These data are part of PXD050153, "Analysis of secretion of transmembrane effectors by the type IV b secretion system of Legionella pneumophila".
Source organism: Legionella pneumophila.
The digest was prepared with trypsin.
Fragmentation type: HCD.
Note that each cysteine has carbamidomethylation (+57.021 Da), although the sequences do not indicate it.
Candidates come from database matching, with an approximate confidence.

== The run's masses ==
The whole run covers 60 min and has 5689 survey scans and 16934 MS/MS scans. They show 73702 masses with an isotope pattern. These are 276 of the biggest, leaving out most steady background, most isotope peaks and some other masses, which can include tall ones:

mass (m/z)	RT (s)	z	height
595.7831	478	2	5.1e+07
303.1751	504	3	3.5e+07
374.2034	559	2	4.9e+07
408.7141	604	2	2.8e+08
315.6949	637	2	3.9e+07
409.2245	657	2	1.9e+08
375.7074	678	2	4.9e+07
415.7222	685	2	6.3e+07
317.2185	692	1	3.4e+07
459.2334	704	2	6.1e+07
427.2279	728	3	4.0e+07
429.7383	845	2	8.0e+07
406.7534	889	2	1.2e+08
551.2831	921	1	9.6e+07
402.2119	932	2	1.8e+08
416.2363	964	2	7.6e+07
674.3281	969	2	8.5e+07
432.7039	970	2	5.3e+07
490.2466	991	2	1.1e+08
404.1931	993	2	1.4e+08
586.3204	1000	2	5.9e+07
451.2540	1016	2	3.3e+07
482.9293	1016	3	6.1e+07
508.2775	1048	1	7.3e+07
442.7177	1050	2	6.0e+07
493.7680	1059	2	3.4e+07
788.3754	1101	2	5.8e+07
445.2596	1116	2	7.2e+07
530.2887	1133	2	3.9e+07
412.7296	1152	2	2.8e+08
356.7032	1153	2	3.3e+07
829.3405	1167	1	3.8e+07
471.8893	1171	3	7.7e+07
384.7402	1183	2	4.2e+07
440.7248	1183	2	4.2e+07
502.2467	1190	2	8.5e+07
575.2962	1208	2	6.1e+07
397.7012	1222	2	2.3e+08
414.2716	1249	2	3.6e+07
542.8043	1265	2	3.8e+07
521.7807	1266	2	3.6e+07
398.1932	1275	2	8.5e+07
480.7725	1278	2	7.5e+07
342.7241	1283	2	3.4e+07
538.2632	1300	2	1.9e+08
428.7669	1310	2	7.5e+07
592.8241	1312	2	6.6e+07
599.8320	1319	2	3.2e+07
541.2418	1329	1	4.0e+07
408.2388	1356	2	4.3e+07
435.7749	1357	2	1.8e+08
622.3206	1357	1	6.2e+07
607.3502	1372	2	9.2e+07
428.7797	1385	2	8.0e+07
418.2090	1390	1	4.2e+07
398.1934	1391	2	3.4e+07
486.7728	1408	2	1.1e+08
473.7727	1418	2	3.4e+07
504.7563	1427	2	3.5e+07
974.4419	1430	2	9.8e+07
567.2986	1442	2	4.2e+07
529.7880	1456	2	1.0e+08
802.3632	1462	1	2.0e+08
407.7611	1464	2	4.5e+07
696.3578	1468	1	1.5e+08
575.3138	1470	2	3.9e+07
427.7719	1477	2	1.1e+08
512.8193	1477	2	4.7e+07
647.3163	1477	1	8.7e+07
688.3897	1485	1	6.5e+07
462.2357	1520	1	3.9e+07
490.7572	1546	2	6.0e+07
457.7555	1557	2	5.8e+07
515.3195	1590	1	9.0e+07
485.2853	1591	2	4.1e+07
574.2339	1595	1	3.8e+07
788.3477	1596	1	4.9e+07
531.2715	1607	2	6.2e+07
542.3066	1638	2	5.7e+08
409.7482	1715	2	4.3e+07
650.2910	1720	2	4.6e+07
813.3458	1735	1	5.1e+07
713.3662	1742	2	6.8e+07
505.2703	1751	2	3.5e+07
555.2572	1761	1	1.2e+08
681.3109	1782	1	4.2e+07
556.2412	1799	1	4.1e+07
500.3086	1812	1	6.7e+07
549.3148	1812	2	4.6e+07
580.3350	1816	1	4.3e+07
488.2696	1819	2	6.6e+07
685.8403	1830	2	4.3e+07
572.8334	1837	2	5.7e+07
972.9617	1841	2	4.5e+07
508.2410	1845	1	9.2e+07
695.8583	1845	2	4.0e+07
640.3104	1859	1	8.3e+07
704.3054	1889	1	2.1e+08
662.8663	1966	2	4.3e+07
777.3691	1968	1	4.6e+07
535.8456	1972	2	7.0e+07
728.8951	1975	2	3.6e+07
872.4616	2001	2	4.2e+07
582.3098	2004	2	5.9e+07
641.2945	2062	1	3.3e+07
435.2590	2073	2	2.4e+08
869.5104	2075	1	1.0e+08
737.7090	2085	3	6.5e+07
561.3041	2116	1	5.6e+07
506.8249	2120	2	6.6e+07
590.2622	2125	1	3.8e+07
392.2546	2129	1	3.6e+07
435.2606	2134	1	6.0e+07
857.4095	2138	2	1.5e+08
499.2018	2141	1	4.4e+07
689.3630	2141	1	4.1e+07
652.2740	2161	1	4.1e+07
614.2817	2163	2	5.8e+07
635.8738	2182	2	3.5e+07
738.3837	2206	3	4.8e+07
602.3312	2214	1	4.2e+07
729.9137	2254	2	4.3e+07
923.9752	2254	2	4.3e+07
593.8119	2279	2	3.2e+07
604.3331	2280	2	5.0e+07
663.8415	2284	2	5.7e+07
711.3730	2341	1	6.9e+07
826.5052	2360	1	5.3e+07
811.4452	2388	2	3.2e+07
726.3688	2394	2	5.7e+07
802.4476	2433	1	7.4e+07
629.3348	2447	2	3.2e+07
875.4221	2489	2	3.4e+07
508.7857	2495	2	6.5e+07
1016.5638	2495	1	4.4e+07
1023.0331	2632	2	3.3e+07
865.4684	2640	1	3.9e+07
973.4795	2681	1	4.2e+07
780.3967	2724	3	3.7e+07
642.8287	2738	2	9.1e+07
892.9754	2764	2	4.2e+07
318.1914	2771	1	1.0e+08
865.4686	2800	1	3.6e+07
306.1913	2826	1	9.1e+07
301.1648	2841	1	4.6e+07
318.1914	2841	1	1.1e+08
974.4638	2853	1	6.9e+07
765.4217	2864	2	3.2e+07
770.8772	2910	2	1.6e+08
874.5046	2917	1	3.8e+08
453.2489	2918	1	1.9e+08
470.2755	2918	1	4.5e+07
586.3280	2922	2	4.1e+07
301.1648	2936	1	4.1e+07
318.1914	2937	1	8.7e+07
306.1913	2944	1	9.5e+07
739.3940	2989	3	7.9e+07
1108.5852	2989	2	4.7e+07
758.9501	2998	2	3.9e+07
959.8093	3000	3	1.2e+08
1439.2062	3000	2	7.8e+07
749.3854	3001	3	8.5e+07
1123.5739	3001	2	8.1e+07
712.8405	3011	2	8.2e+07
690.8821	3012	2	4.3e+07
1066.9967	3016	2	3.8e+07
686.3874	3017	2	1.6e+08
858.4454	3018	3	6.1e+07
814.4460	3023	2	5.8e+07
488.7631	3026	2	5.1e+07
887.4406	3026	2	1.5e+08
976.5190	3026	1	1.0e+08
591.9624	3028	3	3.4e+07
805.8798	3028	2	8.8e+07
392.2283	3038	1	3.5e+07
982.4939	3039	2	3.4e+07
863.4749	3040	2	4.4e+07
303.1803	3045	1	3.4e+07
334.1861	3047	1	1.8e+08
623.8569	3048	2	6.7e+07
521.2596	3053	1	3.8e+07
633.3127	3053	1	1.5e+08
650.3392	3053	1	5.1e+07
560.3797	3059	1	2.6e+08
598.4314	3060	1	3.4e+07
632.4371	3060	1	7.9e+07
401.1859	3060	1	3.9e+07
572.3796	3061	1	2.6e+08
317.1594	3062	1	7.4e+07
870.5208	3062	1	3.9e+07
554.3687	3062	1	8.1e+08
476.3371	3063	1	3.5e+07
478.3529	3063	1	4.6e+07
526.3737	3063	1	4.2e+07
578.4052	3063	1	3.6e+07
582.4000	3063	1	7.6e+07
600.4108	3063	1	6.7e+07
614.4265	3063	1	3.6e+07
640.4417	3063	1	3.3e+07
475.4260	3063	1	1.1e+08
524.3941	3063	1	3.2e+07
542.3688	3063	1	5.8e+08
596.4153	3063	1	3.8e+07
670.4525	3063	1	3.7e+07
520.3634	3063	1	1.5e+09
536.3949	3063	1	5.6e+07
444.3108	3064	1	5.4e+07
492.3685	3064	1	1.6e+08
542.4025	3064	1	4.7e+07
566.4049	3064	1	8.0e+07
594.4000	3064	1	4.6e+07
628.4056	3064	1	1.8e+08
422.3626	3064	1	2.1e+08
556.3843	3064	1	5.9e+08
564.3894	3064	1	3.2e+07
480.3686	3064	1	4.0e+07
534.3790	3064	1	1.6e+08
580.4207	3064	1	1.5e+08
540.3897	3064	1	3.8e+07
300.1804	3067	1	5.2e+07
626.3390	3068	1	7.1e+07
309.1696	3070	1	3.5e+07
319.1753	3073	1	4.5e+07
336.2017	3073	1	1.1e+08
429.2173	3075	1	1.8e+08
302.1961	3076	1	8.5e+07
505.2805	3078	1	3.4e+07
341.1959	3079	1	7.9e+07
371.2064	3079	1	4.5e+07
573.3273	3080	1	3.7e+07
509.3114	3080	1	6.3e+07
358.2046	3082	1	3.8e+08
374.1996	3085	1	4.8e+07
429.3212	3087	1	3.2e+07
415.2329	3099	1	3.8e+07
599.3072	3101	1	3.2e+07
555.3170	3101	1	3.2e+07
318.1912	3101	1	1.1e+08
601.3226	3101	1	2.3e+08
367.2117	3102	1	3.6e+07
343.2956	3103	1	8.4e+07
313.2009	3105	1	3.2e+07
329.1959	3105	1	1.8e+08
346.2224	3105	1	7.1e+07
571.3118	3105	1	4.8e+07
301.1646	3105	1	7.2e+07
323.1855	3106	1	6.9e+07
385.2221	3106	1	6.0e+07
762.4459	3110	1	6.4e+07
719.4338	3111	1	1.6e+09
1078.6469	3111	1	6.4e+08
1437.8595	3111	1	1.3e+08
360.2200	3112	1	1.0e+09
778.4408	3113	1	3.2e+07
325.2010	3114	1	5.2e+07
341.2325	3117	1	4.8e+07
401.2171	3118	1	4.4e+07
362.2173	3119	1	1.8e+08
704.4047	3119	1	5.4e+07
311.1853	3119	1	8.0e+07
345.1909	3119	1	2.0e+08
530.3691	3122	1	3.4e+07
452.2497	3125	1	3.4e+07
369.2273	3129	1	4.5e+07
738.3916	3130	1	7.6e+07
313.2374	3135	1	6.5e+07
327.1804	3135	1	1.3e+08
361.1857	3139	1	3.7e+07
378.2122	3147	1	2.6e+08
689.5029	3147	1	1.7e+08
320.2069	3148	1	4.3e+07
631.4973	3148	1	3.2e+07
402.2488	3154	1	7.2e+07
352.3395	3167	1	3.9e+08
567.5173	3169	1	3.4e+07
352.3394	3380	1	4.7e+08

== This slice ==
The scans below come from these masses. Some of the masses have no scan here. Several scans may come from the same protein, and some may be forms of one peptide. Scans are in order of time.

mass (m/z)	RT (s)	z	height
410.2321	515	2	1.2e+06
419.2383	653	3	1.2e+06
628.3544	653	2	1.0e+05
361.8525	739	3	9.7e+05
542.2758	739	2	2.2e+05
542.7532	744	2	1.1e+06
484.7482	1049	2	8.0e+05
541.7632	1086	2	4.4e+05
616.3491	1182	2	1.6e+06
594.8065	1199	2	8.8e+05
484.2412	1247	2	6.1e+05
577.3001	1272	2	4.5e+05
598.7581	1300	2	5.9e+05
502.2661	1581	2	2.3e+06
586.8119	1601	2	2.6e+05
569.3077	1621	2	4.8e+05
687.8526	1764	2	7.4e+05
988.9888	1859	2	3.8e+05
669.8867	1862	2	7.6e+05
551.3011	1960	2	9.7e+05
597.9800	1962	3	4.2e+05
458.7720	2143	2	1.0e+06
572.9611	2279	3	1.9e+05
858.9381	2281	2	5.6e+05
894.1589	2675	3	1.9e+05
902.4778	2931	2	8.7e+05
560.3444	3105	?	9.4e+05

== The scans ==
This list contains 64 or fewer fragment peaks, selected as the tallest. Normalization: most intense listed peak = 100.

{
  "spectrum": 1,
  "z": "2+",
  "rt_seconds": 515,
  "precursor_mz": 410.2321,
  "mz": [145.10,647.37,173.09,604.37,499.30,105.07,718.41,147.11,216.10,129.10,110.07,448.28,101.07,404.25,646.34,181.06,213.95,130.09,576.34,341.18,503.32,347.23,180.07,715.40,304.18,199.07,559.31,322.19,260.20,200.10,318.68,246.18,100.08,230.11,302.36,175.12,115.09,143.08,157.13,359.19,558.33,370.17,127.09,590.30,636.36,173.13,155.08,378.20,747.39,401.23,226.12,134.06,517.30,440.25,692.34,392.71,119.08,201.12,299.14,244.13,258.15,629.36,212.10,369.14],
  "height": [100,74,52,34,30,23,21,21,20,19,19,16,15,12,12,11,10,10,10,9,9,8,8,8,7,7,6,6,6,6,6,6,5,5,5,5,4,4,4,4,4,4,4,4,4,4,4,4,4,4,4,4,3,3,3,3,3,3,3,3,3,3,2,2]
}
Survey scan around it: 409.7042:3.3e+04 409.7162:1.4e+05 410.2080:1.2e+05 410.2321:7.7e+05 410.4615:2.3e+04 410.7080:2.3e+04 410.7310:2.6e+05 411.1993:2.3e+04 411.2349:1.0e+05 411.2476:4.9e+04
Proposed sequence: TAAQTSLK (confidence 99%)
What each peak is: 101.07 [immonium Q]; 115.09 [int(AA-CO)]; 129.10 [y1-H2O]; 130.09 [y1-NH3]; 143.08 [int(AA)]; 145.10 [a2]; 147.11 [y1]; 155.08 [b2-H2O]; 173.09 [b2]; 173.13 [int(SL-CO)]; 200.10 [int(AQ)]; 201.12 [int(SL)]; 212.10 [int(QT-H2O)]; 226.12 [b3-H2O]; 230.11 [int(QT)]; 244.13 [b3]; 260.20 [y2]; 347.23 [y3]; 401.23 [p-H2O++]; 448.28 [y4]; 558.33 [y5-H2O]; 559.31 [y5-NH3]; 576.34 [y5]; 629.36 [y6-H2O]; 647.37 [y6]; 718.41 [y7]

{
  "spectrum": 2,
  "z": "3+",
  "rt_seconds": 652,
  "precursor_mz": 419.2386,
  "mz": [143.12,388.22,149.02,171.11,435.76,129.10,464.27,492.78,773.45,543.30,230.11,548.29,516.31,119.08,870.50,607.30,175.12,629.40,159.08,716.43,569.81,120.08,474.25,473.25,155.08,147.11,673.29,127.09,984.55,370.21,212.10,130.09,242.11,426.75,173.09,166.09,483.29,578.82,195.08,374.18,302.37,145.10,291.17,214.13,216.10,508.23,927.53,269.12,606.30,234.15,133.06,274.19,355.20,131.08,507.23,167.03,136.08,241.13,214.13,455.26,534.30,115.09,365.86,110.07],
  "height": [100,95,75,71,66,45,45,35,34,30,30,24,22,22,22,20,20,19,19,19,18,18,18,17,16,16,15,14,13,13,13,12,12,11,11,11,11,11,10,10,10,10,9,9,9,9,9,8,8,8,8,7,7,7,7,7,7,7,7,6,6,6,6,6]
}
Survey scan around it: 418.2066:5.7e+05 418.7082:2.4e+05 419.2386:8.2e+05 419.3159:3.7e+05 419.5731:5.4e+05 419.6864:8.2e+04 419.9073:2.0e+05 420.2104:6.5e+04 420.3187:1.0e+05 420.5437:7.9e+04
Proposed sequence: VATGGPGSLKPGSK (confidence 99%)
What each peak is: 127.09 [int(GP-CO)]; 129.10 [y1-H2O]; 130.09 [y1-NH3]; 131.08 [int(TG-CO)]; 143.12 [a2]; 145.10 [int(AT-CO)]; 147.11 [y1]; 155.08 [int(GP)]; 159.08 [int(TG)]; 171.11 [b2]; 173.09 [int(AT)]; 212.10 [int(GGP)]; 216.10 [int(TGG)]; 230.11 [int(ATG)]; 234.15 [y2]; 242.11 [int(PGS)]; 269.12 [int(GGPG)]; 291.17 [y3]; 355.20 [int(PGSL)]; 370.21 [y4-H2O]; 388.22 [y4]; 426.75 [y9-H2O++]; 435.76 [y9++]; 455.26 [y10-H2O++]; 464.27 [y10++]; 483.29 [int(PGSLK)]; 492.78 [y11++]; 516.31 [y5]; 534.30 [y12-H2O++]; 543.30 [y12++]; 569.81 [y13-H2O++]; 578.82 [y13++]; 629.40 [y6]; 716.43 [y7]; 773.45 [y8]; 870.50 [y9]; 927.53 [y10]; 984.55 [y11]

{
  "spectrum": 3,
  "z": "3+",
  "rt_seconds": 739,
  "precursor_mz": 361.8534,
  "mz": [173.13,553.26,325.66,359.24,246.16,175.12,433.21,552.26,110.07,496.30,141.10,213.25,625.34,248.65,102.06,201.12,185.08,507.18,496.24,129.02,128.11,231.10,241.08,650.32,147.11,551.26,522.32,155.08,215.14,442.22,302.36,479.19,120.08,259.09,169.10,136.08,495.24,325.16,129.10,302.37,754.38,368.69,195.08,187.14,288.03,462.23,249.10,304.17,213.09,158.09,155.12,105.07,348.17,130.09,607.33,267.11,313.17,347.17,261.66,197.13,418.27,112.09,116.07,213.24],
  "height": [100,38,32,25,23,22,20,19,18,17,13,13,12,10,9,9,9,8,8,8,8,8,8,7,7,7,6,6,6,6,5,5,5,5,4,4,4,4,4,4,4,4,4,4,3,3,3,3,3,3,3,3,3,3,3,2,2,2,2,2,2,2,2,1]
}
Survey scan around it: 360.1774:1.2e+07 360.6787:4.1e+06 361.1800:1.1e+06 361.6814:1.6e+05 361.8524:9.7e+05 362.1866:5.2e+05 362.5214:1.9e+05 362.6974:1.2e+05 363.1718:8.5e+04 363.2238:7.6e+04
Proposed sequence: SIEEEHLAR (confidence 99%)
What each peak is: 102.06 [immonium E]; 110.07 [immonium H]; 112.09 [immonium R-NH3]; 158.09 [y1-NH3]; 173.13 [a2]; 175.12 [y1]; 201.12 [b2]; 231.10 [int(EE-CO)]; 241.08 [int(EE-H2O)]; 246.16 [y2]; 248.65 [y4++]; 249.10 [int(EH-H2O)]; 259.09 [int(EE)]; 267.11 [int(EH)]; 304.17 [y5-H2O++]; 313.17 [y5++]; 359.24 [y3]; 368.69 [y6-H2O++]; 433.21 [y7-H2O++]; 442.22 [y7++]; 496.30 [y4]; 607.33 [y5-H2O]; 625.34 [y5]; 754.38 [y6]

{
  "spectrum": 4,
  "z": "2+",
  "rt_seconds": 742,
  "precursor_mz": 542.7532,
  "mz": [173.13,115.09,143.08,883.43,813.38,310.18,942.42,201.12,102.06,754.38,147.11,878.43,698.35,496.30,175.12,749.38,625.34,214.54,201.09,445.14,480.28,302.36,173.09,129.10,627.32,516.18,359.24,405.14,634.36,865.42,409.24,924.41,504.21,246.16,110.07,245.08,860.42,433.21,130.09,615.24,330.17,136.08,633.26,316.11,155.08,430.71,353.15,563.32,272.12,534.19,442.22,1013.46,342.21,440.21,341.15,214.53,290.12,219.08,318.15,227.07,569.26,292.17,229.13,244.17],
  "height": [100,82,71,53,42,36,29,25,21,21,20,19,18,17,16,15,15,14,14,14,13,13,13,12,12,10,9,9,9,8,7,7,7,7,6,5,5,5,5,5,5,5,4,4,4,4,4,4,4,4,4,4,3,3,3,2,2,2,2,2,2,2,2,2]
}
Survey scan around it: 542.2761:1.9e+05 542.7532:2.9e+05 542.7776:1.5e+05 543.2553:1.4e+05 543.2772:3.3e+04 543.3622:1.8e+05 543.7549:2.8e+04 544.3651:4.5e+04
Proposed sequence: AAEDAM[+15.9949]AVYK (confidence 99%)
What each peak is: 102.06 [immonium E]; 115.09 [a2]; 129.10 [y1-H2O]; 130.09 [y1-NH3]; 136.08 [immonium Y]; 143.08 [b2]; 147.11 [y1]; 272.12 [b3]; 290.12 [int(AM[+15.9949]A)]; 292.17 [y2-H2O]; 310.18 [y2]; 316.11 [int(AED)]; 318.15 [int(M[+15.9949]AV)]; 405.14 [int(DAM[+15.9949]A)]; 409.24 [y3]; 480.28 [y4]; 563.32 [y5-CH4SO]; 627.32 [y5]; 634.36 [y6-CH4SO]; 698.35 [y6]; 749.38 [y7-CH4SO]; 813.38 [y7]; 878.43 [y8-CH4SO]; 924.41 [y8-H2O]; 942.42 [y8]; 1013.46 [y9]

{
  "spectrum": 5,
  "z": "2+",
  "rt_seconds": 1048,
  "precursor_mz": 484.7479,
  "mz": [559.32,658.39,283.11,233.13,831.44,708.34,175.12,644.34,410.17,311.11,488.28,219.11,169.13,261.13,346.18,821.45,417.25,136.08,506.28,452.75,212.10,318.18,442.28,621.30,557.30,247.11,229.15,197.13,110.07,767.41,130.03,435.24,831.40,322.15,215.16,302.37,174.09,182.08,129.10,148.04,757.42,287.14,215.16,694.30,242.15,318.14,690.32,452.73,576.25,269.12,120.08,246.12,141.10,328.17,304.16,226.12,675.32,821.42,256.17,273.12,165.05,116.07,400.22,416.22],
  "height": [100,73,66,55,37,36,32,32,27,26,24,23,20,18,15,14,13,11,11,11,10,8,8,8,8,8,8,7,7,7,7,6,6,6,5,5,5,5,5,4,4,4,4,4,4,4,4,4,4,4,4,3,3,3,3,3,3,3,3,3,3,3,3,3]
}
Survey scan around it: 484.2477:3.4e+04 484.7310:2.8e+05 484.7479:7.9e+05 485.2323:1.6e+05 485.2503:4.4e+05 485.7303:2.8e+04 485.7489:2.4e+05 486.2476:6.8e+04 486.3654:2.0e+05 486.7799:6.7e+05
Proposed sequence: M[+15.9949]YVAAIER (confidence 99%)
What each peak is: 136.08 [immonium Y]; 175.12 [y1]; 242.15 [int(VAA)]; 247.11 [b2-CH4SO]; 256.17 [int(AAI)]; 283.11 [a2]; 287.14 [y2-NH3]; 304.16 [y2]; 311.11 [b2]; 346.18 [b3-CH4SO]; 400.22 [y3-NH3]; 410.17 [b3]; 417.25 [y3]; 452.75 [p-CH4SO++]; 488.28 [y4]; 559.32 [y5]; 658.39 [y6]; 821.45 [y7]
Another precursor seems to contribute: M[+15.9949]LSDALM[+15.9949]R, 2+, precursor 484.73. Ions: 261.13 [b2]; 322.15 [y2]; 435.24 [y3]; 506.28 [y4]; 621.30 [y5]; 708.34 [y6]; 821.42 [y7]

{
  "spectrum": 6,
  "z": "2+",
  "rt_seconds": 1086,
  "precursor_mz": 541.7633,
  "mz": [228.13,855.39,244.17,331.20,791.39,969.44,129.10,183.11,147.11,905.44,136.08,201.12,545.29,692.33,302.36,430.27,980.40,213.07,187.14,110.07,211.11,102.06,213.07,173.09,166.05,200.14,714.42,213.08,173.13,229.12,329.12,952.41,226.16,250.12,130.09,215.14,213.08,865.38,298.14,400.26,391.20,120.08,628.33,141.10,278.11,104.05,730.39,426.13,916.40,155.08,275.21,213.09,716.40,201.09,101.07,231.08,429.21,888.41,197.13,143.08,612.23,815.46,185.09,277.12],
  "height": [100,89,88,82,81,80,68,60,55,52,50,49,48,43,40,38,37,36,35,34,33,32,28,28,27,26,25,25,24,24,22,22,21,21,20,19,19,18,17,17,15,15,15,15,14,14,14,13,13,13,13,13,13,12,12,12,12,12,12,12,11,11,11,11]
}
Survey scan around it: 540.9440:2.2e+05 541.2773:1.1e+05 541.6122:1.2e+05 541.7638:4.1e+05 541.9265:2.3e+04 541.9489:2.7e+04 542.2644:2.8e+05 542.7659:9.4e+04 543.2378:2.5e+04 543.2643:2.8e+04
Proposed sequence: INYM[+15.9949]DVSPK (confidence 99%)
What each peak is: 104.05 [immonium M]; 129.10 [y1-H2O]; 130.09 [y1-NH3]; 136.08 [immonium Y]; 147.11 [y1]; 185.09 [int(SP)]; 200.14 [a2]; 211.11 [b2-NH3]; 226.16 [y2-H2O]; 228.13 [b2]; 244.17 [y2]; 250.12 [int(NY-CO)]; 278.11 [int(NY)]; 331.20 [y3]; 391.20 [b3]; 426.13 [int(YM[+15.9949]D)]; 430.27 [y4]; 545.29 [y5]; 628.33 [y6-CH4SO]; 692.33 [y6]; 791.39 [y7-CH4SO]; 855.39 [y7]; 905.44 [y8-CH4SO]; 952.41 [y8-NH3]; 969.44 [y8]

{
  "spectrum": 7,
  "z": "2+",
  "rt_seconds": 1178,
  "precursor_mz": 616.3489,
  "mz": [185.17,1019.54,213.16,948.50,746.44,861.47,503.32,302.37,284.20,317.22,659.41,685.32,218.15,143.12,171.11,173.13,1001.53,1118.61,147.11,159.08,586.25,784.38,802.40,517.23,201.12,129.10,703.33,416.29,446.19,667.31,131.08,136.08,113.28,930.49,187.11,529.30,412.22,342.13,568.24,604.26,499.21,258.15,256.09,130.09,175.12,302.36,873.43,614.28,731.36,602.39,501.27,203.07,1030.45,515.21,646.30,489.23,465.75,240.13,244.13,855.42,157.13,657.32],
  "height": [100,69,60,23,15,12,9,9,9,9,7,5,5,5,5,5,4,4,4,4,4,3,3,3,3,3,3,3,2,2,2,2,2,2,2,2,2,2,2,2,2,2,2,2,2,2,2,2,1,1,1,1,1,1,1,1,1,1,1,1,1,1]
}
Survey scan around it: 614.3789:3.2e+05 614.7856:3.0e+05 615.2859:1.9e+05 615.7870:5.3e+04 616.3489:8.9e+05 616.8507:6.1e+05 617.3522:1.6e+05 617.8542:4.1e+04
Proposed sequence: IVASDSGVSVVAK (confidence 99%)
What each peak is: 129.10 [y1-H2O]; 130.09 [y1-NH3]; 131.08 [int(AS-CO)]; 143.12 [int(VA-CO)]; 147.11 [y1]; 159.08 [int(AS)]; 171.11 [int(VA)]; 185.17 [a2]; 187.11 [int(VS)]; 201.12 [y2-NH3]; 203.07 [int(SD)]; 213.16 [b2]; 218.15 [y2]; 240.13 [int(VAS-H2O)]; 244.13 [int(SGV)]; 258.15 [int(VAS)]; 284.20 [b3]; 317.22 [y3]; 416.29 [y4]; 465.75 [y10-H2O++]; 501.27 [y11-H2O++]; 503.32 [y5]; 602.39 [y6]; 659.41 [y7]; 746.44 [y8]; 861.47 [y9]; 930.49 [y10-H2O]; 948.50 [y10]; 1001.53 [y11-H2O]; 1019.54 [y11]; 1118.61 [y12]

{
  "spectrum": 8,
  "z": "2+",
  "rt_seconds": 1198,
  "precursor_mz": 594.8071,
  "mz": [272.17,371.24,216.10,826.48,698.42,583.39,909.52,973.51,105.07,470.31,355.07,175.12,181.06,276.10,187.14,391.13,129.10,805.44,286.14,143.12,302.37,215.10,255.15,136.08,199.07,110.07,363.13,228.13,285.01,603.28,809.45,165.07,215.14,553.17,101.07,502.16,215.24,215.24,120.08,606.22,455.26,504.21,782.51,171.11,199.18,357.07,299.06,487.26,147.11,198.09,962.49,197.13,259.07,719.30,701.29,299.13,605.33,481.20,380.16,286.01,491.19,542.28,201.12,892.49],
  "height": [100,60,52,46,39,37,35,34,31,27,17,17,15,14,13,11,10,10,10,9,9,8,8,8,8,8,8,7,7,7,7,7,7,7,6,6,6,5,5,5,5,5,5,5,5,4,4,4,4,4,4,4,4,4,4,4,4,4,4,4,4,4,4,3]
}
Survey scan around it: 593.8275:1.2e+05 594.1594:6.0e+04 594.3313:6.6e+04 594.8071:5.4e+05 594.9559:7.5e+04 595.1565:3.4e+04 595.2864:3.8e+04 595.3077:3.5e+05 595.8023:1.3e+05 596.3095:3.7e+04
Proposed sequence: SQM[+15.9949]QDLVVPR (confidence 99%)
What each peak is: 101.07 [immonium Q]; 175.12 [y1]; 197.13 [int(VP)]; 198.09 [b2-H2O]; 199.07 [b2-NH3]; 216.10 [b2]; 255.15 [y2-NH3]; 272.17 [y2]; 276.10 [int(QM[+15.9949])]; 299.13 [b3-CH4SO]; 363.13 [b3]; 371.24 [y3]; 391.13 [int(M[+15.9949]QD)]; 455.26 [y8-CH4SO++]; 470.31 [y4]; 487.26 [y8++]; 491.19 [b4]; 504.21 [int(M[+15.9949]QDL)]; 542.28 [y9-H2O++]; 583.39 [y5]; 606.22 [b5]; 698.42 [y6]; 701.29 [b6-H2O]; 719.30 [b6]; 809.45 [y7-NH3]; 826.48 [y7]; 909.52 [y8-CH4SO]; 973.51 [y8]

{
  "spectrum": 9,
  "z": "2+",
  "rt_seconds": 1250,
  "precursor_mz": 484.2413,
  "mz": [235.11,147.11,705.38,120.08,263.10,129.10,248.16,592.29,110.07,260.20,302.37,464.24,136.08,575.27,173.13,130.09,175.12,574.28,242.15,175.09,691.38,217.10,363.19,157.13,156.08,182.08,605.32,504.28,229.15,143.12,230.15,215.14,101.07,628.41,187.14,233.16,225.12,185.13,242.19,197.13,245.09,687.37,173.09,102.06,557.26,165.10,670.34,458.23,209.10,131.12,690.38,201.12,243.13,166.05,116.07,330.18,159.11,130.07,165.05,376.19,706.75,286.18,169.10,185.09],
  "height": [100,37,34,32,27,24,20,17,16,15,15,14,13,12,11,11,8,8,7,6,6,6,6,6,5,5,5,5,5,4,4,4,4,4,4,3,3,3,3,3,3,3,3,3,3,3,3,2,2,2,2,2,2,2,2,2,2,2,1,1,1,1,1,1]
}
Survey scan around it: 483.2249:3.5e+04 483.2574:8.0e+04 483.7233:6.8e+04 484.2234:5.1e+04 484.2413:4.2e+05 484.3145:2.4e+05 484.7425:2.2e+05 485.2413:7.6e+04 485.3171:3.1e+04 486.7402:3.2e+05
Proposed sequence: DFLQTDTK (confidence 99%)
What each peak is: 101.07 [immonium Q]; 120.08 [immonium F]; 129.10 [y1-H2O]; 130.09 [y1-NH3]; 147.11 [y1]; 230.15 [y2-H2O]; 235.11 [a2]; 242.15 [int(LQ)]; 245.09 [b2-H2O]; 248.16 [y2]; 263.10 [b2]; 363.19 [y3]; 376.19 [b3]; 458.23 [int(LQTD)]; 464.24 [y4]; 574.28 [y5-H2O]; 575.27 [y5-NH3]; 592.29 [y5]; 687.37 [y6-H2O]; 705.38 [y6]

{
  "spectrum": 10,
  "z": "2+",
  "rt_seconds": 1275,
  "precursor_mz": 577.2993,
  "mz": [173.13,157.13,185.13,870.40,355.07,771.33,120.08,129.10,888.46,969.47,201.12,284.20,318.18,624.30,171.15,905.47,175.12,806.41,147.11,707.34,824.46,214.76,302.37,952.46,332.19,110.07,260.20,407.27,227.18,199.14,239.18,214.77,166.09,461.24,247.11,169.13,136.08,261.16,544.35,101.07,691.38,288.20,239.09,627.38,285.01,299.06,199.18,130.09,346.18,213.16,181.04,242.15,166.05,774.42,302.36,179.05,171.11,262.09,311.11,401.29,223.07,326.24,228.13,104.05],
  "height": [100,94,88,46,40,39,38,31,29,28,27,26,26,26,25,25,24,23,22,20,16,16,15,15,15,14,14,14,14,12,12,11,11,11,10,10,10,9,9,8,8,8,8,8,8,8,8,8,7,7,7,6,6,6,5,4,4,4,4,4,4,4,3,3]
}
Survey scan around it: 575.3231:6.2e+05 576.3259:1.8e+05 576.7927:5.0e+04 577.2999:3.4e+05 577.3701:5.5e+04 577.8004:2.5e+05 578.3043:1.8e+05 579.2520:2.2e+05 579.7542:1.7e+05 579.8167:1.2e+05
Proposed sequence: ALVVM[+15.9949]YEANK (confidence 99%)
What each peak is: 104.05 [immonium M]; 129.10 [y1-H2O]; 130.09 [y1-NH3]; 136.08 [immonium Y]; 147.11 [y1]; 157.13 [a2]; 185.13 [b2]; 261.16 [y2]; 284.20 [b3]; 332.19 [y3]; 346.18 [int(VVM[+15.9949])]; 461.24 [y4]; 624.30 [y5]; 707.34 [y6-CH4SO]; 771.33 [y6]; 806.41 [y7-CH4SO]; 870.40 [y7]; 905.47 [y8-CH4SO]; 969.47 [y8]

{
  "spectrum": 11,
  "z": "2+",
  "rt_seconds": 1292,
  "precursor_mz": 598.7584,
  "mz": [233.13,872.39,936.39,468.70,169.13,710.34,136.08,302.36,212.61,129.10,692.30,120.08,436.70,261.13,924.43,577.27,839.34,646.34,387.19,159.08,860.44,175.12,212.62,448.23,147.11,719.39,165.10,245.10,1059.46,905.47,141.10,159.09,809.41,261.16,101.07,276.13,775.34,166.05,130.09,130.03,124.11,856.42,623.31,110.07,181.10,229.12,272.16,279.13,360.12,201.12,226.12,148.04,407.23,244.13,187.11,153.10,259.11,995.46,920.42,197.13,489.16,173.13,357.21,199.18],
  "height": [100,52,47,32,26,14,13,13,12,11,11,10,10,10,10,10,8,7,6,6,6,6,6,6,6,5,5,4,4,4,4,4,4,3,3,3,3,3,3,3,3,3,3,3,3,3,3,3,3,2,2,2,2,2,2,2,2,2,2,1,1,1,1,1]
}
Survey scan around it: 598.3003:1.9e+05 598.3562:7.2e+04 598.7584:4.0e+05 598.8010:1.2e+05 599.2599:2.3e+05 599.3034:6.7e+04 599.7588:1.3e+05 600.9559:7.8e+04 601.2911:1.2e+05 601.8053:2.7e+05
Proposed sequence: M[+15.9949]LPM[+15.9949]DESWR (confidence 99%)
What each peak is: 159.09 [immonium W]; 175.12 [y1]; 197.13 [b2-CH4SO]; 233.13 [a2]; 245.10 [int(PM[+15.9949])]; 261.13 [b2]; 360.12 [int(PM[+15.9949]D)]; 436.70 [y7-CH4SO++]; 448.23 [y3]; 468.70 [y7++]; 489.16 [int(PM[+15.9949]DE)]; 577.27 [y4]; 692.30 [y5]; 775.34 [y6-CH4SO]; 839.34 [y6]; 872.39 [y7-CH4SO]; 936.39 [y7]

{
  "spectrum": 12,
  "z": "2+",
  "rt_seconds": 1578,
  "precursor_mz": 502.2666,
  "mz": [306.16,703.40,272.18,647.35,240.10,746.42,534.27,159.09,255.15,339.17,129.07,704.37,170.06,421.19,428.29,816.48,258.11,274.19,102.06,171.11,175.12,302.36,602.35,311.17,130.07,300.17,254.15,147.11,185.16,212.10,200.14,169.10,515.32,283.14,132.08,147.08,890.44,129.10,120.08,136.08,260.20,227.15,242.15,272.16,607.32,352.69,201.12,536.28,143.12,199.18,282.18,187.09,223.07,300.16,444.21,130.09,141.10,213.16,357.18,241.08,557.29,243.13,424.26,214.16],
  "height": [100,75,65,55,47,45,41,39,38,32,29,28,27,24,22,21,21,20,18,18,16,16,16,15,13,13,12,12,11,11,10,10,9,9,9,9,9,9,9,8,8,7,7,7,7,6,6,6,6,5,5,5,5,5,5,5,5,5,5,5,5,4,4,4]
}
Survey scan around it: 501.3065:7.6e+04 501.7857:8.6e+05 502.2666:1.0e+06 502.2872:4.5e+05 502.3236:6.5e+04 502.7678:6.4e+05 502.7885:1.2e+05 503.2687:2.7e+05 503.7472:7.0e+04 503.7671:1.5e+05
Proposed sequence: LGEPAFDVR (confidence 90%)
What each peak is: 102.06 [immonium E]; 120.08 [immonium F]; 143.12 [a2]; 171.11 [b2]; 175.12 [y1]; 272.16 [a3]; 274.19 [y2]; 300.16 [b3]; 352.69 [y6++]; 536.28 [y4]; 607.32 [y5]; 704.37 [y6]; 890.44 [y8]
Another precursor seems to contribute: EQVIIDMR, 2+, precursor 502.27. Ions: 258.11 [b2]; 306.16 [y2]; 357.18 [b3]; 421.19 [y3]; 534.27 [y4]; 647.35 [y5]; 746.42 [y6]

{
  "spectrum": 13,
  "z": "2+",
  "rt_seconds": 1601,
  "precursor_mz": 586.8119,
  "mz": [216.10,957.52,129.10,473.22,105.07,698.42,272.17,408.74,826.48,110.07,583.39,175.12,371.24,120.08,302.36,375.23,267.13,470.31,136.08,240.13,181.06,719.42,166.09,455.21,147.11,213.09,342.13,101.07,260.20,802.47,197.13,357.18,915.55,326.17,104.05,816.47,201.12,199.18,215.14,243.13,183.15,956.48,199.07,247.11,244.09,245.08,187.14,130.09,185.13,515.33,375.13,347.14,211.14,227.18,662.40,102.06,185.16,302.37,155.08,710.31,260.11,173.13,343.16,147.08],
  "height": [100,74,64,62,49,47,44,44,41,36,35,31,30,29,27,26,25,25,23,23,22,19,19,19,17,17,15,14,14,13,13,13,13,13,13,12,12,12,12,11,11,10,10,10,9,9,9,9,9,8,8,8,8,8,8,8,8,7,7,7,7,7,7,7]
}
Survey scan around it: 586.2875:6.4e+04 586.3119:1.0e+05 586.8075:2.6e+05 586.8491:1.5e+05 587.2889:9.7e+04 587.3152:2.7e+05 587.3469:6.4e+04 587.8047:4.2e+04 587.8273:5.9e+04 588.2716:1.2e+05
Against scan 8, this peptide measures about 15.99 Da lighter. The peaks in common include that scan's b2, y1, y2, y3, y4, y5, y6 and y7. Moved by the same mass: scan 8's b3 to 347.14, y8 to 957.52.
Proposed sequence: SQMQDLVVPR (confidence 99%)
What each peak is: 101.07 [immonium Q]; 104.05 [immonium M]; 175.12 [y1]; 199.07 [b2-NH3]; 216.10 [b2]; 272.17 [y2]; 347.14 [b3]; 357.18 [int(QDL)]; 371.24 [y3]; 375.13 [int(MQD)]; 470.31 [y4]; 583.39 [y5]; 698.42 [y6]; 826.48 [y7]; 957.52 [y8]

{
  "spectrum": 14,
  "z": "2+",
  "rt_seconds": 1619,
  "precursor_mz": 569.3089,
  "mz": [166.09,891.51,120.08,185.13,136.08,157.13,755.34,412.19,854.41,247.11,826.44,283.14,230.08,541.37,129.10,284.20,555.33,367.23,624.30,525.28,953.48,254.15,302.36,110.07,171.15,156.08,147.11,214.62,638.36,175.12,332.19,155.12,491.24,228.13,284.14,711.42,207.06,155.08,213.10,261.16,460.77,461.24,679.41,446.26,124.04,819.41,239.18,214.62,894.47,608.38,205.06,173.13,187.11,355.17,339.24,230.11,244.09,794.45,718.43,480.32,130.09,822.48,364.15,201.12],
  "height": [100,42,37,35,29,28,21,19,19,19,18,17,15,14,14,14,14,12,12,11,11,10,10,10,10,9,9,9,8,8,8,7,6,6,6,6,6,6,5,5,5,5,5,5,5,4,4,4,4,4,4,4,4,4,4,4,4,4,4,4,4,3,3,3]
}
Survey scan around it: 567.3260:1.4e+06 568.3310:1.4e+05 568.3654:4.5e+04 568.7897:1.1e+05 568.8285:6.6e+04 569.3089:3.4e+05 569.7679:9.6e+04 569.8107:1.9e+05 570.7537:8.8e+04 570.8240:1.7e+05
Relative to scan 10, the neutral mass is about 15.98 Da lighter. Shared peaks include that scan's b2, b3, y1, y2, y3, y4 and y5. Shifted by that mass: scan 10's y6 to 755.34, y7 to 854.41, y8 to 953.48.
Proposed sequence: ALVVMYEANK (confidence 90%)
What each peak is: 129.10 [y1-H2O]; 130.09 [y1-NH3]; 136.08 [immonium Y]; 147.11 [y1]; 157.13 [a2]; 185.13 [b2]; 261.16 [y2]; 284.20 [b3]; 332.19 [y3]; 364.15 [int(YEA)]; 461.24 [y4]; 624.30 [y5]; 755.34 [y6]; 854.41 [y7]; 953.48 [y8]

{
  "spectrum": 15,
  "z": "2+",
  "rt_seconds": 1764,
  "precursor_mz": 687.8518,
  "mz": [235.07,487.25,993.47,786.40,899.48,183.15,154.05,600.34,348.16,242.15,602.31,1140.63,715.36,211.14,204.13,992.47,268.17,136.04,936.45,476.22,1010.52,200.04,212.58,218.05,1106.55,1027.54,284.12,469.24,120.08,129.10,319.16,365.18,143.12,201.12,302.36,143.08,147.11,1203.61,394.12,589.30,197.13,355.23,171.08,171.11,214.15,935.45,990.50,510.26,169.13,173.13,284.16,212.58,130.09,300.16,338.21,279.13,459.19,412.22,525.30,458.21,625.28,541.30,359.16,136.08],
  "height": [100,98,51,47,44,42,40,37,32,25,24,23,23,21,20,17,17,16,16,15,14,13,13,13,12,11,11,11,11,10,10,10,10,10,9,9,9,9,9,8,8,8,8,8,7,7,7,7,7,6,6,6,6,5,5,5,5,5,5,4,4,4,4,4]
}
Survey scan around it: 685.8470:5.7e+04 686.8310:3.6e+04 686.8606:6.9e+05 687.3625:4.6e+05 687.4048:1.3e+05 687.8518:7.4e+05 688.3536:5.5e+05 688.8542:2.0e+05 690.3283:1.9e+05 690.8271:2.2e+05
Proposed sequence: SM[+15.9949]LQLADLPADGK (confidence 99%)
What each peak is: 129.10 [y1-H2O]; 130.09 [y1-NH3]; 147.11 [y1]; 171.08 [b2-CH4SO]; 183.15 [int(LP-CO)]; 204.13 [y2]; 211.14 [int(LP)]; 214.15 [int(LQ-CO)]; 235.07 [b2]; 242.15 [int(LQ)]; 284.12 [int(PAD)]; 284.16 [b3-CH4SO]; 300.16 [int(LAD)]; 319.16 [y3]; 348.16 [b3]; 355.23 [int(LQL)]; 412.22 [b4-CH4SO]; 458.21 [b4-H2O]; 459.19 [b4-NH3]; 469.24 [y5-H2O]; 476.22 [b4]; 487.25 [y5]; 525.30 [b5-CH4SO]; 589.30 [b5]; 600.34 [y6]; 715.36 [y7]; 786.40 [y8]; 899.48 [y9]; 1010.52 [y10-NH3]; 1027.54 [y10]; 1140.63 [y11]

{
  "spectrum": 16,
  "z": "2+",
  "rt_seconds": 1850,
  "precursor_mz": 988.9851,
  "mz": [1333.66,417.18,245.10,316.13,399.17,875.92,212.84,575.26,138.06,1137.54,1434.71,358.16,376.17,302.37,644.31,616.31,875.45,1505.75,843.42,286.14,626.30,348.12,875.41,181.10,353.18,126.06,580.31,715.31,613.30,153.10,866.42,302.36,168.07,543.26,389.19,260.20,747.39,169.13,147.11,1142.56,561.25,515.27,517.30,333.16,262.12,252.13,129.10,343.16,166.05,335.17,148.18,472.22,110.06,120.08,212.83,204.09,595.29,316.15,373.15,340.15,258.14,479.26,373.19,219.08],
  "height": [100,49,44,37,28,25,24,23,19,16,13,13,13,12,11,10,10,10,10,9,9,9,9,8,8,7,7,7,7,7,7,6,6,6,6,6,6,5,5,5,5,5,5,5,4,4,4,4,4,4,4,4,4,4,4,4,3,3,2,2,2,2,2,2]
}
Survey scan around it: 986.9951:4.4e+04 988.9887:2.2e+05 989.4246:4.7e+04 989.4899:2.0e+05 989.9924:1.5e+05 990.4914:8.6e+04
Proposed sequence: AGVPM[+15.9949]ATPVFDGATEQEIK (confidence 99%)
What each peak is: 120.08 [immonium F]; 129.10 [y1-H2O]; 147.11 [y1]; 260.20 [y2]; 316.13 [int(PM[+15.9949]A)]; 417.18 [int(PM[+15.9949]AT)]; 472.22 [b5]; 479.26 [b6-CH4SO]; 515.27 [a6]; 517.30 [y4]; 543.26 [b6]; 580.31 [b7-CH4SO]; 613.30 [int(PM[+15.9949]ATPV)]; 616.31 [a7]; 626.30 [b7-H2O]; 644.31 [b7]; 747.39 [y6]; 866.42 [y16-H2O++]; 875.45 [y8]; 1137.54 [y10]; 1333.66 [y12]; 1434.71 [y13]; 1505.75 [y14]

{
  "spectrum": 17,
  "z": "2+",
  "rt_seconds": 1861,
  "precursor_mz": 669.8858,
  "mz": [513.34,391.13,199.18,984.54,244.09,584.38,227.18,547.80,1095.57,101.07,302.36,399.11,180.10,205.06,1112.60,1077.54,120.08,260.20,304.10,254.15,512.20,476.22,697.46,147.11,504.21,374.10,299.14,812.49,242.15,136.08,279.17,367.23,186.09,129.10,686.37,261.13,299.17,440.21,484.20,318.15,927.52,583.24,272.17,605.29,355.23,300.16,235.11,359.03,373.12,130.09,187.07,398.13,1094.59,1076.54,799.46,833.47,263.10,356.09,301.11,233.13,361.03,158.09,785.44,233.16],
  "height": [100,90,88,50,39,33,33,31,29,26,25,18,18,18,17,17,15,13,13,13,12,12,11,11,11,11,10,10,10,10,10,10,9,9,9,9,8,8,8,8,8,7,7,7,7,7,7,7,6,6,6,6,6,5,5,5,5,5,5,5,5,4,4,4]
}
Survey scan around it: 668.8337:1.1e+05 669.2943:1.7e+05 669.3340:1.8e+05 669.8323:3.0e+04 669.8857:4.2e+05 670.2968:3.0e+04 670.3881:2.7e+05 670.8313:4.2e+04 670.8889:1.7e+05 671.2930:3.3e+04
Proposed sequence: IIQGDDLAPGVLK (confidence 99%)
What each peak is: 101.07 [immonium Q]; 129.10 [y1-H2O]; 130.09 [y1-NH3]; 147.11 [y1]; 158.09 [int(QG-CO)]; 186.09 [int(QG)]; 199.18 [a2]; 227.18 [b2]; 242.15 [int(IQ)]; 254.15 [int(PGV)]; 260.20 [y2]; 299.17 [int(IQG)]; 300.16 [int(DLA)]; 301.11 [int(QGD)]; 355.23 [b3]; 367.23 [int(PGVL)]; 513.34 [y5]; 547.80 [y11-H2O++]; 584.38 [y6]; 697.46 [y7]; 812.49 [y8]; 927.52 [y9]; 984.54 [y10]; 1094.59 [y11-H2O]; 1095.57 [y11-NH3]; 1112.60 [y11]

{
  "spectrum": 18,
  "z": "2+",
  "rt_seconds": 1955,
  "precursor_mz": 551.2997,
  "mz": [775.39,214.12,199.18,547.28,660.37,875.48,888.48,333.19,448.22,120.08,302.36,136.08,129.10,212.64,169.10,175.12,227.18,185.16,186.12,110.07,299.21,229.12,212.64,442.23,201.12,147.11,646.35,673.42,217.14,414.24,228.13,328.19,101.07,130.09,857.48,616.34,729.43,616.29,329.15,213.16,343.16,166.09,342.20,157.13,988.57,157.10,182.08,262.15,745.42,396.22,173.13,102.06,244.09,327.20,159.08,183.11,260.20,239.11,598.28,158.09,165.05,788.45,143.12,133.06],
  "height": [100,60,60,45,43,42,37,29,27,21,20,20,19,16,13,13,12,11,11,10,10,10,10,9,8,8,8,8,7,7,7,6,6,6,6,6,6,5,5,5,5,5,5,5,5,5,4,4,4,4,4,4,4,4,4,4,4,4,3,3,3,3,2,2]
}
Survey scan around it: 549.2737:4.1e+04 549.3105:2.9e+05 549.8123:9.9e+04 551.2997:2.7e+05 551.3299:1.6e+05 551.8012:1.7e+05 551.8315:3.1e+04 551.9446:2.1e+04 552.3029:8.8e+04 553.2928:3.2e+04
Proposed sequence: GGVIDLVDASR (confidence 99%)
What each peak is: 129.10 [int(GV-CO)]; 157.10 [int(GV)]; 158.09 [y1-NH3]; 159.08 [int(AS)]; 175.12 [y1]; 185.16 [int(VI-CO)]; 186.12 [a3]; 201.12 [int(ID-CO)]; 213.16 [int(VI)]; 214.12 [b3]; 229.12 [int(ID)]; 262.15 [y2]; 299.21 [a4]; 327.20 [b4]; 328.19 [int(VID)]; 333.19 [y3]; 342.20 [int(IDL)]; 414.24 [a5]; 442.23 [b5]; 448.22 [y4]; 547.28 [y5]; 660.37 [y6]; 775.39 [y7]; 888.48 [y8]

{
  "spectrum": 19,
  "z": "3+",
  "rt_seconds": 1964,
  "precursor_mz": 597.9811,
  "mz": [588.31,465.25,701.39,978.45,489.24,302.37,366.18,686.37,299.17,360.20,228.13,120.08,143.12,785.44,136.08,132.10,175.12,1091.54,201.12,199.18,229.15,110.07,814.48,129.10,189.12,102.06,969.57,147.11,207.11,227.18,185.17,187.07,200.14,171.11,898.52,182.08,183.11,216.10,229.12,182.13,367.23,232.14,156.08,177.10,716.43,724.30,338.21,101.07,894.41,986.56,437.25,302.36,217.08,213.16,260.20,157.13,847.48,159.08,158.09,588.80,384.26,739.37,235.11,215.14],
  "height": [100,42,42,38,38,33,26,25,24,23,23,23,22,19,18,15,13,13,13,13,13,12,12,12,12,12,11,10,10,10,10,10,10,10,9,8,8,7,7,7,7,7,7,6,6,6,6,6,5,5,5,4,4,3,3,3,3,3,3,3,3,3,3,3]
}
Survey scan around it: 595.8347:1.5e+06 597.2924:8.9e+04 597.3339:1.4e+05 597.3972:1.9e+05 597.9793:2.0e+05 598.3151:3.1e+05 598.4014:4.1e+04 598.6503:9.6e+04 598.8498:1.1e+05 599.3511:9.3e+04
Proposed sequence: DIHVPETGELIVEQGR (confidence 99%)
What each peak is: 101.07 [immonium Q]; 102.06 [immonium E]; 110.07 [immonium H]; 158.09 [y1-NH3]; 159.08 [int(TG)]; 175.12 [y1]; 185.17 [int(IV-CO)]; 187.07 [int(GE)]; 199.18 [int(LI-CO)]; 201.12 [a2]; 213.16 [int(IV)]; 227.18 [int(LI)]; 229.12 [b2]; 232.14 [y2]; 360.20 [y3]; 366.18 [b3]; 437.25 [a4]; 465.25 [b4]; 489.24 [y4]; 588.31 [y5]; 701.39 [y6]; 814.48 [y7]; 978.45 [b9]; 1091.54 [b10]

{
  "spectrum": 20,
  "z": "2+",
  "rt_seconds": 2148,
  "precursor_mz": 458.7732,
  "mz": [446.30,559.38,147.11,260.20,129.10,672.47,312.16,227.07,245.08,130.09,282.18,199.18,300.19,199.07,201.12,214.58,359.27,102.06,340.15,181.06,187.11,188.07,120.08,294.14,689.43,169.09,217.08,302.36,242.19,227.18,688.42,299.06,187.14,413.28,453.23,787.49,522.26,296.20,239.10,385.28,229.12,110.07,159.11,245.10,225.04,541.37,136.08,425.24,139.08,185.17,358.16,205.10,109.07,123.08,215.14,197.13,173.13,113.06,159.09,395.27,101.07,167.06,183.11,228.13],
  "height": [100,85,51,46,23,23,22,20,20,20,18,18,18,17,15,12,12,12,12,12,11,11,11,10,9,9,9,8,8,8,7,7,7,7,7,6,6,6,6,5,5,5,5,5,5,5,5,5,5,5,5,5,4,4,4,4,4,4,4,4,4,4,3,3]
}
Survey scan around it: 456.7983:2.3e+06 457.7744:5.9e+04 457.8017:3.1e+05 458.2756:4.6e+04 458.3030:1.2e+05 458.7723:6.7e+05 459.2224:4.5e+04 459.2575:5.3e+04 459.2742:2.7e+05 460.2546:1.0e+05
Proposed sequence: EDILSVIK (confidence 99%)
What each peak is: 102.06 [a1]; 129.10 [y1-H2O]; 130.09 [y1-NH3]; 147.11 [y1]; 159.11 [int(SV-CO)]; 173.13 [int(LS-CO)]; 183.11 [int(LS-H2O)]; 187.11 [int(SV)]; 199.18 [int(IL-CO)]; 201.12 [int(LS)]; 215.14 [y4-NH3++]; 217.08 [a2]; 227.07 [b2-H2O]; 227.18 [int(IL)]; 229.12 [int(DI)]; 242.19 [y2-H2O]; 245.08 [b2]; 260.20 [y2]; 282.18 [int(LSV-H2O)]; 300.19 [int(LSV)]; 340.15 [b3-H2O]; 358.16 [b3]; 359.27 [y3]; 413.28 [int(ILSV)]; 446.30 [y4]; 453.23 [b4-H2O]; 541.37 [y5-H2O]; 559.38 [y5]; 672.47 [y6]; 787.49 [y7]

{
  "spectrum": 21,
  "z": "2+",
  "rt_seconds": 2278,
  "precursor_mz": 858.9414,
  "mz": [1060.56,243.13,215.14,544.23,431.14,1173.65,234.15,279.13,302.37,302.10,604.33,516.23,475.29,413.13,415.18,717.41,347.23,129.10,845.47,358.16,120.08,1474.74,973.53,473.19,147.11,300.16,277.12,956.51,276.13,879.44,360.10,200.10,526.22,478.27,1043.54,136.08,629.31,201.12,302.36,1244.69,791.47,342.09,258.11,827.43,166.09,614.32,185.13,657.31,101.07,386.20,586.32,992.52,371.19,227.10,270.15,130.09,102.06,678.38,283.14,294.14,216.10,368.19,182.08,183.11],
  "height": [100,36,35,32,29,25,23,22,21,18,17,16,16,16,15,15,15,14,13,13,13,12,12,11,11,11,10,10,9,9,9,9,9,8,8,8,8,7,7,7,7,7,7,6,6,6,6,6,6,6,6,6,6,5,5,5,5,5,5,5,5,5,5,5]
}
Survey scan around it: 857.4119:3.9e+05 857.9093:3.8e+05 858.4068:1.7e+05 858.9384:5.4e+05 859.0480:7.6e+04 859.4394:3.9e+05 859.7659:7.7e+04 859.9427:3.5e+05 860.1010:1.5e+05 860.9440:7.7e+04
Proposed sequence: IEDDAISQQLEQLSK (confidence 99%)
What each peak is: 101.07 [immonium Q]; 102.06 [immonium E]; 129.10 [y1-H2O]; 130.09 [y1-NH3]; 147.11 [y1]; 183.11 [int(IS-H2O)]; 185.13 [int(AI)]; 201.12 [int(IS)]; 215.14 [a2]; 216.10 [int(SQ)]; 234.15 [y2]; 243.13 [b2]; 258.11 [int(EQ)]; 300.16 [int(DAI)]; 302.10 [int(DDA)]; 342.09 [int(EDD-H2O)]; 347.23 [y3]; 358.16 [b3]; 360.10 [int(EDD)]; 371.19 [int(QLE)]; 415.18 [int(DDAI)]; 431.14 [int(EDDA)]; 473.19 [b4]; 475.29 [y4]; 478.27 [y8-H2O++]; 516.23 [a5]; 526.22 [b5-H2O]; 544.23 [b5]; 586.32 [y5-H2O]; 604.33 [y5]; 629.31 [a6]; 657.31 [b6]; 717.41 [y6]; 845.47 [y7]; 956.51 [y8-NH3]; 973.53 [y8]; 1043.54 [y9-NH3]; 1060.56 [y9]; 1173.65 [y10]; 1244.69 [y11]; 1474.74 [y13]

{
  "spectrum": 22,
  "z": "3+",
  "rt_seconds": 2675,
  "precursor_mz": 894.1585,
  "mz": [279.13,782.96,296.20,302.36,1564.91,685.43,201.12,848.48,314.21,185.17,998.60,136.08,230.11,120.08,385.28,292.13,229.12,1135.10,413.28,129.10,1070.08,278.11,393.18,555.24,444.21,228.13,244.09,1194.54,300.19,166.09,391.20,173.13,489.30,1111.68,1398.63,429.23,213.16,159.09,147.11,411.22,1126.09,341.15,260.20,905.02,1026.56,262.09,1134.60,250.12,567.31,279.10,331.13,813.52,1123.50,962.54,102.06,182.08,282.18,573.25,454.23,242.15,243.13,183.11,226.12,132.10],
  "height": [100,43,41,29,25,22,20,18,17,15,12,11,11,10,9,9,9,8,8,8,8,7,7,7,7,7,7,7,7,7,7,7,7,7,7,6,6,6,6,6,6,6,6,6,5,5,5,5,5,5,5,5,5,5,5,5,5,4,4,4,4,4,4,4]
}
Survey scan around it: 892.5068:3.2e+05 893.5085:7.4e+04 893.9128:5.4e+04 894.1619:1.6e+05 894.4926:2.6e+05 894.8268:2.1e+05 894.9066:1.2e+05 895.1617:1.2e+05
Proposed sequence: LSLVESENLMPQDLINAKPVSAAIK (confidence 99%)
What each peak is: 102.06 [immonium E]; 129.10 [y1-H2O]; 147.11 [y1]; 173.13 [a2]; 183.11 [b2-H2O]; 185.17 [int(LV-CO)]; 201.12 [b2]; 213.16 [int(LV)]; 226.12 [int(PQ)]; 228.13 [int(NL)]; 229.12 [int(VE)]; 230.11 [int(SAA)]; 244.09 [int(EN)]; 260.20 [y2]; 282.18 [int(SLV-H2O)]; 296.20 [b3-H2O]; 300.19 [int(SLV)]; 314.21 [b3]; 331.13 [int(SEN)]; 341.15 [int(PQD)]; 385.28 [a4]; 413.28 [b4]; 429.23 [int(SLVE)]; 444.21 [int(SENL)]; 454.23 [int(PQDL)]; 489.30 [y5]; 567.31 [int(PQDLI)]; 685.43 [y7]; 782.96 [y15++]; 813.52 [y8]; 848.48 [y16++]; 905.02 [y17++]; 998.60 [y10]; 1026.56 [y19++]; 1070.08 [y20++]; 1111.68 [y11]; 1126.09 [y21-NH3++]; 1134.60 [y21++]; 1135.10 [y21++ 13C]; 1564.91 [y15]

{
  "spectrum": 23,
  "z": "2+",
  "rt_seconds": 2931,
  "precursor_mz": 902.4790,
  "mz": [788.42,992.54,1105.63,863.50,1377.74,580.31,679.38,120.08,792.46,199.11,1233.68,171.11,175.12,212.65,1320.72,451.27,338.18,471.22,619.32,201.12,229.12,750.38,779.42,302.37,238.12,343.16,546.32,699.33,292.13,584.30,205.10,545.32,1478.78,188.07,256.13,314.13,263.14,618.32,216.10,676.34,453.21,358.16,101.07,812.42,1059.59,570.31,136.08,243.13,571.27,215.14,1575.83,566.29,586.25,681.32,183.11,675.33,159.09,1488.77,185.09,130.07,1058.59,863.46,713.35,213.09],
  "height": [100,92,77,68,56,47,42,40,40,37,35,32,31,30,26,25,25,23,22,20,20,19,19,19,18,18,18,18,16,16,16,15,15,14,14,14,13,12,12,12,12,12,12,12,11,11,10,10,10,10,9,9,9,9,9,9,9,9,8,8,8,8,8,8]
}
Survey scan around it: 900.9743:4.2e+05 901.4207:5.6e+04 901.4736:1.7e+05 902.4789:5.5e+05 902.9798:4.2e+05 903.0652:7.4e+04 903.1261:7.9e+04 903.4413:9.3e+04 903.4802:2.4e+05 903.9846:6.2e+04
Proposed sequence: IDPTGSQLEALVEIYR (confidence 99%)
What each peak is: 101.07 [immonium Q]; 136.08 [immonium Y]; 171.11 [int(PT-CO)]; 175.12 [y1]; 185.09 [int(DP-CO)]; 199.11 [int(PT)]; 201.12 [a2]; 213.09 [int(DP)]; 215.14 [int(LE-CO)]; 216.10 [int(SQ)]; 229.12 [b2]; 238.12 [int(PTG-H2O)]; 243.13 [int(LE)]; 256.13 [int(PTG)]; 314.13 [int(DPT)]; 338.18 [y2]; 343.16 [int(PTGS)]; 451.27 [y3]; 471.22 [int(PTGSQ)]; 571.27 [b6]; 580.31 [y4]; 584.30 [int(PTGSQL)]; 679.38 [y5]; 681.32 [b7-H2O]; 699.33 [b7]; 779.42 [y14-H2O++]; 788.42 [y14++]; 792.46 [y6]; 812.42 [b8]; 863.50 [y7]; 992.54 [y8]; 1105.63 [y9]; 1233.68 [y10]; 1320.72 [y11]; 1377.74 [y12]; 1478.78 [y13]; 1575.83 [y14]

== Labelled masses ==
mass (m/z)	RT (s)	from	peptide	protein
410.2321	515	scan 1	TAAQTSLK	comL
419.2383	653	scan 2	VATGGPGSLKPGSK	rpoB
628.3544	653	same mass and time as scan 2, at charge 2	VATGGPGSLKPGSK	rpoB
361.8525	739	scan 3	SIEEEHLAR	rpoB
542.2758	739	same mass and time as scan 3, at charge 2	SIEEEHLAR	rpoB
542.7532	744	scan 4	AAEDAM[+15.9949]AVYK	comL
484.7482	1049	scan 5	M[+15.9949]YVAAIER	comL
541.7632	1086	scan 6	INYM[+15.9949]DVSPK	rpoB
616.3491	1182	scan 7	IVASDSGVSVVAK	rpoB
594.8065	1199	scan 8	SQM[+15.9949]QDLVVPR	rpoB
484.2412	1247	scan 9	DFLQTDTK	rpoB
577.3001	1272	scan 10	ALVVM[+15.9949]YEANK	comL
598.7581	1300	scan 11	M[+15.9949]LPM[+15.9949]DESWR	comL
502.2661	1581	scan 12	LGEPAFDVR	rpoB
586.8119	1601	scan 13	SQMQDLVVPR	rpoB
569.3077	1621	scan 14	ALVVMYEANK	comL
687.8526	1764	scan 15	SM[+15.9949]LQLADLPADGK	rpoB
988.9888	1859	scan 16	AGVPM[+15.9949]ATPVFDGATEQEIK	rpoB
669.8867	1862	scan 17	IIQGDDLAPGVLK	rpoB
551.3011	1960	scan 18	GGVIDLVDASR	rpoB
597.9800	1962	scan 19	DIHVPETGELIVEQGR	rpoB
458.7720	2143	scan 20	EDILSVIK	rpoB
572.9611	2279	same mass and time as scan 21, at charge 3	IEDDAISQQLEQLSK	rpoB
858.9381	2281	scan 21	IEDDAISQQLEQLSK	rpoB
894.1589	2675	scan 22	LSLVESENLMPQDLINAKPVSAAIK	rpoB
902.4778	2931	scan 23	IDPTGSQLEALVEIYR	rpoB
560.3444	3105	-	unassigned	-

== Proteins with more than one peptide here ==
- Scans 1, 4, 5, 10, 11 and 14: 5 peptides of Outer membrane protein assembly factor BamD (comL, A0A128QRY2). These scans cover residues 42-49, 132-140, 195-202, 219-228 and 235-244 of its 257 residues.
- Scans 2, 3, 6, 7, 8, 9, 12, 13, 15, 16, 17, 18, 19, 20, 21, 22 and 23: 16 peptides of DNA-directed RNA polymerase subunit beta (rpoB, Q5ZYQ0). These scans cover residues 44-51, 86-94, 267-282, 295-304, 368-383, 438-445, 494-518, 665-673, 722-734, 736-746, 962-970, 998-1011, 1030-1044, 1064-1076 and 1204-1235 of its 1368 residues.